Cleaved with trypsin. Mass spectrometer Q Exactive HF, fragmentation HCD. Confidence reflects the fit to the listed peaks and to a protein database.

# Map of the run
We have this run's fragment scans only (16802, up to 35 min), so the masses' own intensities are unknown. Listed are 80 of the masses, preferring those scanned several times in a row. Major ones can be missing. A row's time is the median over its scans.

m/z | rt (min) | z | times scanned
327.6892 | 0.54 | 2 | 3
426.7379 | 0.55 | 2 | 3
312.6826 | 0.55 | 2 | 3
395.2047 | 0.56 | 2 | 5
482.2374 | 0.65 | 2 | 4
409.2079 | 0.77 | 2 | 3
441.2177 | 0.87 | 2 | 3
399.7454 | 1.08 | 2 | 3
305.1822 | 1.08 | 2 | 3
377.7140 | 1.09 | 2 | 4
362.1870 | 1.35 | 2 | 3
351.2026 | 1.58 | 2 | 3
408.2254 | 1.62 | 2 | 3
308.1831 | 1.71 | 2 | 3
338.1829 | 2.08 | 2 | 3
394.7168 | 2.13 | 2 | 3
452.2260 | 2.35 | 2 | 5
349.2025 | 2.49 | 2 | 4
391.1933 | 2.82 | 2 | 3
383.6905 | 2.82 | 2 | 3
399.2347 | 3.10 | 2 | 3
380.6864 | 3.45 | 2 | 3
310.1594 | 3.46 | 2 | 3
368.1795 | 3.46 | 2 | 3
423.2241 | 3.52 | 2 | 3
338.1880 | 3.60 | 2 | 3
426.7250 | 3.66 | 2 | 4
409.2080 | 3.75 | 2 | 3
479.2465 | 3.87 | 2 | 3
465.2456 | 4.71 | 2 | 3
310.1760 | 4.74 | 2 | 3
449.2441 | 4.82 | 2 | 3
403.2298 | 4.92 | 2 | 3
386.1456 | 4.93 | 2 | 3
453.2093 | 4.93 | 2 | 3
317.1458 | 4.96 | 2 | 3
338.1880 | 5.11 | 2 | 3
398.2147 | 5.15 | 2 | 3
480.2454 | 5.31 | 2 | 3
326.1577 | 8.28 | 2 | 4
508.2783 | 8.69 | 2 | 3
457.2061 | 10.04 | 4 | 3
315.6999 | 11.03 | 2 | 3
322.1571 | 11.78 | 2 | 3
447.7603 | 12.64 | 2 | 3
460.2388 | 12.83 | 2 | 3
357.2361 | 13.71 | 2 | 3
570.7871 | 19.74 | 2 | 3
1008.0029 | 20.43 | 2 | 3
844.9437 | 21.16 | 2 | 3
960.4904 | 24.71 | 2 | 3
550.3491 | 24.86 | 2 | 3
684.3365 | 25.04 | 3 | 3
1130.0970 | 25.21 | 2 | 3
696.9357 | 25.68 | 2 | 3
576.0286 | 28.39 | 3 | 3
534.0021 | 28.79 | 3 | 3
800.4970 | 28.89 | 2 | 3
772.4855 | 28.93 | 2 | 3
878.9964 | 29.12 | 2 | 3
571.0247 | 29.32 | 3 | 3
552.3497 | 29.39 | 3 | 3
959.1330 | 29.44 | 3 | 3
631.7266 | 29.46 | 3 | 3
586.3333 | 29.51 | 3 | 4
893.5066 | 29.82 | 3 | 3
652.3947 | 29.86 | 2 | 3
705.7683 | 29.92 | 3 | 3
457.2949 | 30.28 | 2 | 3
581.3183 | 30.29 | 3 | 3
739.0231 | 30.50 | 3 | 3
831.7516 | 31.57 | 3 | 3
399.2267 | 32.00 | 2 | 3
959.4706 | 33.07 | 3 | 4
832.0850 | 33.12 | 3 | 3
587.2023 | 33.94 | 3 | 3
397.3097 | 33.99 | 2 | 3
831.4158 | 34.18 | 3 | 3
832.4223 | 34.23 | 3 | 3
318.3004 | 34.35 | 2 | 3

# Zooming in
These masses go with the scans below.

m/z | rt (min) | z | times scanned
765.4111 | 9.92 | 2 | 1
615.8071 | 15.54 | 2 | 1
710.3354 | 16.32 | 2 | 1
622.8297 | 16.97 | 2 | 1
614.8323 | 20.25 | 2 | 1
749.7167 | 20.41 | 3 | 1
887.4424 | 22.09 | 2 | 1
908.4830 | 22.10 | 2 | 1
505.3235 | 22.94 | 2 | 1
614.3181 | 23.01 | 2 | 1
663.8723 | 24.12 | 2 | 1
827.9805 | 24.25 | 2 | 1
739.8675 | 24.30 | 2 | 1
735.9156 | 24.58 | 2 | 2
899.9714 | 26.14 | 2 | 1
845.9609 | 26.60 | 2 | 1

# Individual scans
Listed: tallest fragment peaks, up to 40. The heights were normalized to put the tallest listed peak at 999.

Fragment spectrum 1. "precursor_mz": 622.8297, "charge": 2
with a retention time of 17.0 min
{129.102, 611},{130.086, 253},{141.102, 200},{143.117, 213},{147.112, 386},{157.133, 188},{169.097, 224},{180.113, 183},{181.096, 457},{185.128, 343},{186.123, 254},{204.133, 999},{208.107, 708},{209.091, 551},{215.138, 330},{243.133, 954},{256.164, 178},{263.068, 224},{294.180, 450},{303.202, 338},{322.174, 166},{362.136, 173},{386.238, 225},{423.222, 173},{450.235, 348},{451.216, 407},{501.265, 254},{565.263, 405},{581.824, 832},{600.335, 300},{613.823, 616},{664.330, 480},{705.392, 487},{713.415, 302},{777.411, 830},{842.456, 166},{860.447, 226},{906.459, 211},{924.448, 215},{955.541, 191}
Annotated peaks:
mz,ion
147.112,y1 +K
204.133,y2 +G
303.202,y3 +V
450.235,y4 +M[+15.9949]
565.263,y5 +D
664.330,y6 +V
777.411,y7 +L
906.459,y8 +E
129.102,y1-H2O
130.086,y1-NH3
186.123,y2-H2O
386.238,y4-CH4SO
600.335,y6-CH4SO
713.415,y7-CH4SO
842.456,y8-CH4SO
955.541,y9-CH4SO
501.265,y9-H2O++
208.107,b2-H2O
209.091,b2-NH3
322.174,b3-NH3
451.216,b4-NH3
924.448,b8-H2O
613.823,precursor-H2O++
215.138,internal LE-CO
243.133,internal LE
263.068,internal DM[+15.9949]
362.136,internal VDM[+15.9949]
Putative peptide: QPLELVDM[+15.9949]VGK
Probability: 0.99

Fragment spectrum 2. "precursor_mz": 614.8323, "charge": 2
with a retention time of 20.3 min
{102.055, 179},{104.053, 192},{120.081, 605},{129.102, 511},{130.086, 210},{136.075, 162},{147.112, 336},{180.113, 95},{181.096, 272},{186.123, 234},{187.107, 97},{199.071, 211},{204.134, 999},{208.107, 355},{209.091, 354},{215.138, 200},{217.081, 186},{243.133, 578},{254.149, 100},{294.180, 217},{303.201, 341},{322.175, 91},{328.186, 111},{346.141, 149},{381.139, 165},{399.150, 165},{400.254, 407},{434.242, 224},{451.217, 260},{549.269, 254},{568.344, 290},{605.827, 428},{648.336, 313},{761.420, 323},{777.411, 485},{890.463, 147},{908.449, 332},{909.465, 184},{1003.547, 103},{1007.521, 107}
Relative to scan 1, the neutral mass is about 15.99 Da lighter. Shared peaks include that scan's y1, y2 and y3. Moved by the same mass: that scan's y4 to 434.242, y5 to 549.269, y6 to 648.336, y7 to 761.420, y8 to 890.463.
Annotated peaks:
mz,ion
147.112,y1 +K
204.134,y2 +G
303.201,y3 +V
434.242,y4 +M
549.269,y5 +D
648.336,y6 +V
761.420,y7 +L
890.463,y8 +E
1003.547,y9 +L
129.102,y1-H2O
130.086,y1-NH3
186.123,y2-H2O
187.107,y2-NH3
208.107,b2-H2O
209.091,b2-NH3
322.175,b3-NH3
451.217,b4-NH3
777.411,b7-H2O
908.449,b8-H2O
1007.521,b9-H2O
605.827,precursor-H2O++
215.138,internal LE-CO
243.133,internal LE
328.186,internal LVD
346.141,internal VDM
102.055,imm E
104.053,imm M
Putative peptide: QPLELVDMVGK
Probability: 0.99

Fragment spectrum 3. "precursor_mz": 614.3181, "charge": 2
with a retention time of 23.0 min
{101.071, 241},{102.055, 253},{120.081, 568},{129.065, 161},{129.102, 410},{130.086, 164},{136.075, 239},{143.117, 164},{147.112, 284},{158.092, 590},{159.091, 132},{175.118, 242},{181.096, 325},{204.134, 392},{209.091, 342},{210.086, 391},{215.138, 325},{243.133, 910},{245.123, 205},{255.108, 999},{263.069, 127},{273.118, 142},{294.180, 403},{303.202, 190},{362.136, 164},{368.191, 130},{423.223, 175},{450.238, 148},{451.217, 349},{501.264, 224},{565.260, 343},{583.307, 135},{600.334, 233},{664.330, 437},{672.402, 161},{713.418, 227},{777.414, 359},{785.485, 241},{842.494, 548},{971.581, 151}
Relative to scan 1, this peptide measures about 17.02 Da lighter. Shared peaks include scan 1's y1, y2, y3, y4, y5, y6 and y7.
Annotated peaks:
mz,ion
147.112,y1 +K
204.134,y2 +G
303.202,y3 +V
450.238,y4 +M[+15.9949]
565.260,y5 +D
664.330,y6 +V
777.414,y7 +L
209.091,b2 +[-17.0265]-QP
451.217,b4 +LE
129.102,y1-H2O
130.086,y1-NH3
600.334,y6-CH4SO
713.418,y7-CH4SO
501.264,y9-H2O++
181.096,a2
294.180,a3
423.223,a4
362.136,internal VDM[+15.9949]
101.071,imm Q
102.055,imm E
Putative peptide: [-17.0265]-QPLELVDM[+15.9949]VGK
Probability: 0.99

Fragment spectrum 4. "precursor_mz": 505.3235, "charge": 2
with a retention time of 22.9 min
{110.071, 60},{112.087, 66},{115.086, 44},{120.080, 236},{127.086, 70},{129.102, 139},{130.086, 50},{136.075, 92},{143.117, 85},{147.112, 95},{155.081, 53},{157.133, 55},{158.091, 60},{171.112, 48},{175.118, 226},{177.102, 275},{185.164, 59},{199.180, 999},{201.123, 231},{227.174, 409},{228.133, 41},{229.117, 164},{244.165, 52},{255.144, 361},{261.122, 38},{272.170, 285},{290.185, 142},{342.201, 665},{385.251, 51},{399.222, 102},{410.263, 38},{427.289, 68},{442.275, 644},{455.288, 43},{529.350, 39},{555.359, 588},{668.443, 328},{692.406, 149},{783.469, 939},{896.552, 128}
Annotated peaks:
mz,ion
175.118,y1 +R
272.170,y2 +P
385.251,y3 +I
442.275,y4 +G
555.359,y5 +L
668.443,y6 +I
783.469,y7 +D
896.552,y8 +L
227.174,b2 +LL
342.201,b3 +D
455.288,b4 +I
158.091,y1-NH3
255.144,y2-NH3
199.180,a2
427.289,a4
143.117,internal LG-CO
171.112,internal LG
201.123,internal LD-CO
229.117,internal LD
399.222,internal DILG
112.087,imm R-NH3
Putative peptide: LLDILGIPR
Probability: 0.99

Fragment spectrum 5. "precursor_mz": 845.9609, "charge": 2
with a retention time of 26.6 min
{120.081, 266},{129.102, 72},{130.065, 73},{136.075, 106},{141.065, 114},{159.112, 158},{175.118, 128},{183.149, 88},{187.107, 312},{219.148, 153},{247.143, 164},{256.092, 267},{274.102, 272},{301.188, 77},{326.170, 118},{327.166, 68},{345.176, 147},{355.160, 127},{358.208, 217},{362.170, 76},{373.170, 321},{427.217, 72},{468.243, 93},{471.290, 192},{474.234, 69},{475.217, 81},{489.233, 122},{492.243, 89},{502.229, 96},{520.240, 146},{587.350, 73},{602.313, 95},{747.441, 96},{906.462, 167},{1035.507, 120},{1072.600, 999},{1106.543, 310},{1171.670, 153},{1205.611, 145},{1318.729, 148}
Annotated peaks:
mz,ion
301.188,y3 +GPK
358.208,y4 +G
471.290,y5 +I
747.441,y7 +YI
1072.600,y10 +PID
1171.670,y11 +V
1318.729,y12 +F
274.102,b3 +GTD
373.170,b4 +V
520.240,b5 +F
129.102,y1-H2O
141.065,b2-H2O
256.092,b3-H2O
355.160,b4-H2O
502.229,b5-H2O
345.176,a4
492.243,a5
219.148,internal VF-CO
247.143,internal VF
326.170,internal PID
362.170,internal DVF
489.233,internal PIDY
602.313,internal PIDYI
120.081,imm F
136.075,imm Y
Putative peptide: GTDVFVPIDYIIGGPK
Probability: 0.90

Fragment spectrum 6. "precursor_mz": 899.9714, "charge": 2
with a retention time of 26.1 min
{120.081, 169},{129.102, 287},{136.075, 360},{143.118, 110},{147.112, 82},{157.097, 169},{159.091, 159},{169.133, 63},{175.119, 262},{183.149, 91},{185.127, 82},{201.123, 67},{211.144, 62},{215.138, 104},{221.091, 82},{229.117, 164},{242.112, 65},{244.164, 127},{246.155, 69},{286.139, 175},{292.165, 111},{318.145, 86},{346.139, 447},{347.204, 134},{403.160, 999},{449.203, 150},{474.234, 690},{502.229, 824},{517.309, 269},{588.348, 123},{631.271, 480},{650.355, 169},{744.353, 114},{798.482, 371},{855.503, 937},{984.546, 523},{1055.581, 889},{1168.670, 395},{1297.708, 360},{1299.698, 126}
Annotated peaks:
mz,ion
175.119,y1 +R
246.155,y2 +A
347.204,y3 +T
517.309,y5 +GL
588.348,y6 +A
798.482,y8 +PL
855.503,y9 +G
984.546,y10 +E
1055.581,y11 +A
1168.670,y12 +I
1297.708,y13 +E
346.139,b3 +[-17.0265]-QAY
403.160,b4 +G
502.229,b5 +V
631.271,b6 +E
744.353,b7 +I
318.145,a3
474.234,a5
129.102,internal GV-CO
157.097,internal GV
183.149,internal PL-CO
185.127,internal IA
201.123,internal VE-CO
211.144,internal PL
215.138,internal LT
221.091,internal YG
229.117,internal VE
286.139,internal GVE
449.203,internal YGVE
136.075,imm Y
Putative peptide: [-17.0265]-QAYGVEIAEGPLAGLTAR
Probability: 0.99

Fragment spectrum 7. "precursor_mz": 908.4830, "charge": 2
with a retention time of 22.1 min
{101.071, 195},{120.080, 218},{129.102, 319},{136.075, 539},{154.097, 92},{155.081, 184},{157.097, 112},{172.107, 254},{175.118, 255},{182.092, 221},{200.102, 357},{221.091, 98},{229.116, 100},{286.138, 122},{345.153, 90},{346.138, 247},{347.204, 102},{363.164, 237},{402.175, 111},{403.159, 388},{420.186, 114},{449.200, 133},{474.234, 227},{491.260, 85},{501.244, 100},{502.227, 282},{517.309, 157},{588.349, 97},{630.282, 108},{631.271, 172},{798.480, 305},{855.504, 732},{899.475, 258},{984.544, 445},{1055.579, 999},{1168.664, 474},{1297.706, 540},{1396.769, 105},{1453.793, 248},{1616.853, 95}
Compared with scan 6, this peptide measures about 17.02 Da heavier. Shared peaks include that scan's y5, y6, y8, y9, y10, y11, y12 and y13. Shifted by that mass: scan 6's b3 to 363.164, b4 to 420.186.
Annotated peaks:
mz,ion
175.118,y1 +R
347.204,y3 +TA
517.309,y5 +GL
588.349,y6 +A
798.480,y8 +PL
855.504,y9 +G
984.544,y10 +E
1055.579,y11 +A
1168.664,y12 +I
1297.706,y13 +E
1396.769,y14 +V
1453.793,y15 +G
1616.853,y16 +Y
200.102,b2 +QA
363.164,b3 +Y
420.186,b4 +G
182.092,b2-H2O
345.153,b3-H2O
346.138,b3-NH3
402.175,b4-H2O
403.159,b4-NH3
501.244,b5-H2O
502.227,b5-NH3
630.282,b6-H2O
631.271,b6-NH3
101.071,a1
172.107,a2
899.475,precursor-H2O++
129.102,internal GV-CO
155.081,internal GP
157.097,internal GV
221.091,internal YG
229.116,internal VE
286.138,internal GVE
449.200,internal YGVE
136.075,imm Y
Putative peptide: QAYGVEIAEGPLAGLTAR
Probability: 0.99

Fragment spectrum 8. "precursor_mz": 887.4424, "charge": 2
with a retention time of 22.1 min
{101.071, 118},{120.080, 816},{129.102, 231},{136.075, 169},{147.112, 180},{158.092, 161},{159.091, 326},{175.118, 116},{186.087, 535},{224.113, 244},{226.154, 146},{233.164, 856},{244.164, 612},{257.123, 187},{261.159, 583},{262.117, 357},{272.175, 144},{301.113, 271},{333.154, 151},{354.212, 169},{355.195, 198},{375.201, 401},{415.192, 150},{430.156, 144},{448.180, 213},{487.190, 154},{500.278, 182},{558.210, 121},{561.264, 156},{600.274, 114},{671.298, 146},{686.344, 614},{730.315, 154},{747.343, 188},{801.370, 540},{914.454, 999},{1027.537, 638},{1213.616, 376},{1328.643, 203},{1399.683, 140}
Annotated peaks:
mz,ion
147.112,y1 +K
244.164,y2 +P
500.278,y4 +QQ
686.344,y6 +GE
801.370,y7 +D
914.454,y8 +I
1027.537,y9 +I
1213.616,y10 +W
1328.643,y11 +D
1399.683,y12 +A
261.159,b2 +IF
375.201,b3 +N
561.264,b5 +AD
747.343,b6 +W
129.102,y1-H2O
226.154,y2-H2O
354.212,y3-H2O
355.195,y3-NH3
730.315,b6-NH3
233.164,a2
158.092,internal NA-CO
186.087,internal NA
257.123,internal QQ
262.117,internal FN
301.113,internal NAD
333.154,internal FNA
430.156,internal DGEQ
448.180,internal FNAD
487.190,internal NADW
101.071,imm Q
120.080,imm F
159.091,imm W
Putative peptide: IFNADWIIDGEQQPK
Probability: 0.99

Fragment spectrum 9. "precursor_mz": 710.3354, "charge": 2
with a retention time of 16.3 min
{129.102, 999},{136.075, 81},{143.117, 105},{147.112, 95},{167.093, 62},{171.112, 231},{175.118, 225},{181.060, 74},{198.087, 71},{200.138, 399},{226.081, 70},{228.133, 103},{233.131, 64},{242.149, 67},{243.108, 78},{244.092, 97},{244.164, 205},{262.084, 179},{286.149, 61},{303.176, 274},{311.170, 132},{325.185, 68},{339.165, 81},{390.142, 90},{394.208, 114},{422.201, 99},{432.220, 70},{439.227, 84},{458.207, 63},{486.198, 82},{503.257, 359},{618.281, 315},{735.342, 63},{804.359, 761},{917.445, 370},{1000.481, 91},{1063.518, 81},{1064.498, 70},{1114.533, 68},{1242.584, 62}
Annotated peaks:
mz,ion
175.118,y1 +R
303.176,y2 +Q
432.220,y3 +E
503.257,y4 +A
618.281,y5 +D
804.359,y6 +W
917.445,y7 +I
171.112,b2 +IG
242.149,b3 +A
286.149,y2-NH3
1000.481,y8-CH4SO
1242.584,y11-CH4SO
339.165,b4-NH3
439.227,b5-CH4SO
486.198,b5-NH3
143.117,a2
243.108,internal GAN
262.084,internal NM[+15.9949]
390.142,internal GANM[+15.9949]
Putative peptide: IGANM[+15.9949]IWDAEQR
Probability: 0.99

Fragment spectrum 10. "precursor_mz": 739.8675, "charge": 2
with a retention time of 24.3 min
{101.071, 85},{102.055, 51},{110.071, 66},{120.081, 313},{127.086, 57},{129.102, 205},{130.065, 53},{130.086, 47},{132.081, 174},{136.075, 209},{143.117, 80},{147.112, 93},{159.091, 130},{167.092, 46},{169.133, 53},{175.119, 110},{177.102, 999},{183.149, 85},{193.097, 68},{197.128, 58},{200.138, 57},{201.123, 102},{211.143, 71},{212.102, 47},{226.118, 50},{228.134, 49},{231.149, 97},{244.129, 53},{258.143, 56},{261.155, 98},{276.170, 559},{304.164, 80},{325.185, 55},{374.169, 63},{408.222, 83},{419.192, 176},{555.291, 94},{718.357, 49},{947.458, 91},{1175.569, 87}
Annotated peaks:
mz,ion
147.112,y1 +K
261.155,y2 +N
408.222,y3 +F
555.291,y4 +F
718.357,y5 +Y
947.458,y8 +GAT
1175.569,y10 +DL
304.164,b2 +[+57.0215]-FV
419.192,b3 +D
129.102,y1-H2O
130.086,y1-NH3
244.129,y2-NH3
177.102,a1
276.170,a2
120.081,imm F
136.075,imm Y
Putative peptide: [+57.0215]-FVDLGATYFFNK
Probability: 0.70
Runners-up: something unlisted 0.30

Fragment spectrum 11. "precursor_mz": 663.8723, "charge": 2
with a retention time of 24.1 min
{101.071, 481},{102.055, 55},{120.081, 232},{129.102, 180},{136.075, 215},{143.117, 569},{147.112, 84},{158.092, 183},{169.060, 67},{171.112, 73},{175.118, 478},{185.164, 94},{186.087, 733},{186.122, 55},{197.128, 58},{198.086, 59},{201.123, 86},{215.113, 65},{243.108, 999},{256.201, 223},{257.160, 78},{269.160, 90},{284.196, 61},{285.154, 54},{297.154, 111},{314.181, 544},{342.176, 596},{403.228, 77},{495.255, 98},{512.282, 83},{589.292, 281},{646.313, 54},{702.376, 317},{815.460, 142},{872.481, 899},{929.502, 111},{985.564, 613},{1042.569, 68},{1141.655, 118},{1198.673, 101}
Annotated peaks:
mz,ion
175.118,y1 +R
403.228,y3 +LD
589.292,y5 +GE
702.376,y6 +L
815.460,y7 +I
872.481,y8 +G
985.564,y9 +I
1141.655,y11 +GV
1198.673,y12 +G
186.087,b2 +[+57.0215]-AG
243.108,b3 +G
342.176,b4 +V
512.282,b6 +IG
101.071,a1
158.092,a2
215.113,a3
314.181,a4
143.117,internal IG-CO
171.112,internal IG
284.196,internal IGI
102.055,imm E
Putative peptide: [+57.0215]-AGGVIGILGELDR
Probability: 0.85
Runners-up: something unlisted 0.15

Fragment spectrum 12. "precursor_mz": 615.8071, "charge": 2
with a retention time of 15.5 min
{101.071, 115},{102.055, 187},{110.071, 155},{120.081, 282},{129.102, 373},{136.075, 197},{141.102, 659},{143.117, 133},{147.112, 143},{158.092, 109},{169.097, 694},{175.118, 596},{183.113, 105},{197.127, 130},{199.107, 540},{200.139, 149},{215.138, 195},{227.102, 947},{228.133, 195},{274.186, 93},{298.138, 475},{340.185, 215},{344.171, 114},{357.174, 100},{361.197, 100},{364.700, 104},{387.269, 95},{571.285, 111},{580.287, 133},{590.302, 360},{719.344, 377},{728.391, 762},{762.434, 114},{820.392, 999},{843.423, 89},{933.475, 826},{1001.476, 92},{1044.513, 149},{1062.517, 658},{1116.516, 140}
Annotated peaks:
mz,ion
175.118,y1 +R
361.197,y2 +W
590.302,y4 +TQ
719.344,y5 +E
820.392,y6 +T
933.475,y7 +L
1062.517,y8 +E
580.287,y9++ +P
169.097,b2 +AP
298.138,b3 +E
158.092,y1-NH3
344.171,y2-NH3
1044.513,y8-H2O
571.285,y9-H2O++
141.102,a2
197.127,internal LT-H2O
199.107,internal PE-CO
215.138,internal LT
227.102,internal PE
340.185,internal PEL
101.071,imm Q
102.055,imm E
Putative peptide: APELTETQWR
Probability: 0.99

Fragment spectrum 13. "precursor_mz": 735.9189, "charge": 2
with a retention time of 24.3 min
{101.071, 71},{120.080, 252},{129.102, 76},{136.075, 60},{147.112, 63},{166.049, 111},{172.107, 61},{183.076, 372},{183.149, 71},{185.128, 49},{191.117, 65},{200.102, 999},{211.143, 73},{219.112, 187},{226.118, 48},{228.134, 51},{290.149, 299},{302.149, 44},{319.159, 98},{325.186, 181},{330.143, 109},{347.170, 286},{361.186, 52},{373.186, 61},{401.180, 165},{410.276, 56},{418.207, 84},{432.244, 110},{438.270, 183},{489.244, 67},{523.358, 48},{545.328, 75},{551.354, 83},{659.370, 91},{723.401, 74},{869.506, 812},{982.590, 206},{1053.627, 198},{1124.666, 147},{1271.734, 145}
Annotated peaks:
mz,ion
147.112,y1 +K
319.159,y3 +GD
432.244,y4 +L
545.328,y5 +L
659.370,y6 +N
869.506,y8 +PL
982.590,y9 +L
1053.627,y10 +A
1124.666,y11 +A
1271.734,y12 +F
200.102,b2 +AQ
347.170,b3 +F
418.207,b4 +A
489.244,b5 +A
129.102,y1-H2O
183.076,b2-NH3
330.143,b3-NH3
401.180,b4-NH3
172.107,a2
183.149,internal LP-CO
185.128,internal AL
191.117,internal FA-CO
211.143,internal LP
219.112,internal FA
228.134,internal LN
290.149,internal FAA
325.186,internal PLN
438.270,internal LPLN
551.354,internal PLNLL
101.071,imm Q
120.080,imm F
Putative peptide: AQFAALPLNLLGDK
Probability: 0.99

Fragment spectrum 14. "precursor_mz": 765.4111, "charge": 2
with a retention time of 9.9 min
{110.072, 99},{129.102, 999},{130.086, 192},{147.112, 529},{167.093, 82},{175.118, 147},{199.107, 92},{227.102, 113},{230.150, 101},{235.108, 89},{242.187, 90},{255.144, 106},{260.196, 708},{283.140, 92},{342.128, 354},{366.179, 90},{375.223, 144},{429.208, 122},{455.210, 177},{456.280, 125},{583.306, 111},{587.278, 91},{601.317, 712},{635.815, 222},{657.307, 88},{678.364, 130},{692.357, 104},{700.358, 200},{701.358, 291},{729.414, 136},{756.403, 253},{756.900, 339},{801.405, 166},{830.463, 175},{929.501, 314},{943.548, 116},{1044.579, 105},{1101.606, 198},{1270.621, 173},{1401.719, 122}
Annotated peaks:
mz,ion
147.112,y1 +K
260.196,y2 +L
375.223,y3 +D
601.317,y5 +PE
729.414,y6 +K
830.463,y7 +T
943.548,y8 +I
1044.579,y9 +T
1101.606,y10 +G
1401.719,y13 +GNE
701.358,y13++
429.208,b4
587.278,b6 +GT
700.358,b7 +I
801.405,b8 +T
929.501,b9 +K
1270.621,b12 +PED
635.815,b12++
692.357,b13++ +L
129.102,y1-H2O
130.086,y1-NH3
242.187,y2-H2O
583.306,y5-H2O
283.140,b3-NH3
756.403,precursor-H2O++
756.900,precursor-NH3++
199.107,internal PE-CO
227.102,internal PE
230.150,internal TK
342.128,internal PED
455.210,internal PEDL
Putative peptide: KGNEGTITKPEDLK
Probability: 0.99

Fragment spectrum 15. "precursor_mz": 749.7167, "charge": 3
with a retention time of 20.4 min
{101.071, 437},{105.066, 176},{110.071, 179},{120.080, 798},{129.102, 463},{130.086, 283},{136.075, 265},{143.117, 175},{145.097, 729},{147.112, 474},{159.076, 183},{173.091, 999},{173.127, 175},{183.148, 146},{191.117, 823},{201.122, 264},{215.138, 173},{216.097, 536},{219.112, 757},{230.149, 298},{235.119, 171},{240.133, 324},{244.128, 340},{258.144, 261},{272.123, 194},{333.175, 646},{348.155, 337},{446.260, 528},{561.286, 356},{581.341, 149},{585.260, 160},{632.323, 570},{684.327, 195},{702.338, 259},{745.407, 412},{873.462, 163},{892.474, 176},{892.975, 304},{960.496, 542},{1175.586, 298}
Annotated peaks:
mz,ion
147.112,y1 +K
333.175,y3 +GE
446.260,y4 +I
561.286,y5 +D
632.323,y6 +A
745.407,y7 +L
873.462,y8 +Q
960.496,y9 +S
1175.586,y11 +SQ
173.091,b2 +TA
244.128,b3 +A
702.338,b9
129.102,y1-H2O
130.086,y1-NH3
258.144,y2-H2O
585.260,b8-H2O
684.327,b9-H2O
145.097,a2
159.076,internal AS
173.127,internal SL-CO
201.122,internal SL
216.097,internal SQ
101.071,imm Q
Putative peptide: TAASSAGGVIGSLSQSQLADIGEK
Probability: 0.99

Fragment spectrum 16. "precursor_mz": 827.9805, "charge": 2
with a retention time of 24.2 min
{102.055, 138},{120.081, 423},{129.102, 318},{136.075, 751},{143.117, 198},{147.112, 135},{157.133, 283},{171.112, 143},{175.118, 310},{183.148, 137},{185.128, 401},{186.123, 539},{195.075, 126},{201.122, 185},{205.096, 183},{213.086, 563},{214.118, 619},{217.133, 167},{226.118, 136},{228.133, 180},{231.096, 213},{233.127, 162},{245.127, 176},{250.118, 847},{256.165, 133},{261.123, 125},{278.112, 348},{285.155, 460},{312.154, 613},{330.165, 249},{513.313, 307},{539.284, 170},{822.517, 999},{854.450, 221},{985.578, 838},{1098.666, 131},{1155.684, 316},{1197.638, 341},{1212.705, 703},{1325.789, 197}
Annotated peaks:
mz,ion
175.118,y1 +R
513.313,y5
822.517,y8 +PVL
985.578,y9 +Y
1098.666,y10 +I
1155.684,y11 +G
1212.705,y12 +G
1325.789,y13 +L
231.096,b2 +ET
330.165,b3 +V
213.086,b2-H2O
312.154,b3-H2O
539.284,b6-H2O
102.055,a1
143.117,internal LG-CO
171.112,internal LG
201.122,internal TV
228.133,internal LGG
233.127,internal YP-CO
261.123,internal YP
136.075,imm Y
Putative peptide: ETVLGGIYPVLPLGAR
Probability: 0.99

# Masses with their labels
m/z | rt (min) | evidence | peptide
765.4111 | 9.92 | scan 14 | KGNEGTITKPEDLK
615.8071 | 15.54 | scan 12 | APELTETQWR
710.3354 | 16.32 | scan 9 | IGANM[+15.9949]IWDAEQR
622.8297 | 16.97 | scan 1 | QPLELVDM[+15.9949]VGK
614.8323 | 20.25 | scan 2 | QPLELVDMVGK
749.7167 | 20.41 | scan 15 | TAASSAGGVIGSLSQSQLADIGEK
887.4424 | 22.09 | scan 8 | IFNADWIIDGEQQPK
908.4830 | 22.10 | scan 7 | QAYGVEIAEGPLAGLTAR
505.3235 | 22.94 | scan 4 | LLDILGIPR
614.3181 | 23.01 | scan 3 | [-17.0265]-QPLELVDM[+15.9949]VGK
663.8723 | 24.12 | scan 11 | [+57.0215]-AGGVIGILGELDR
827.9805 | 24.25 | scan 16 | ETVLGGIYPVLPLGAR
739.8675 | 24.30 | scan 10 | [+57.0215]-FVDLGATYFFNK (uncertain)
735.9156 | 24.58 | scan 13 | AQFAALPLNLLGDK
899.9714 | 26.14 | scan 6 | [-17.0265]-QAYGVEIAEGPLAGLTAR
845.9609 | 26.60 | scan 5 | GTDVFVPIDYIIGGPK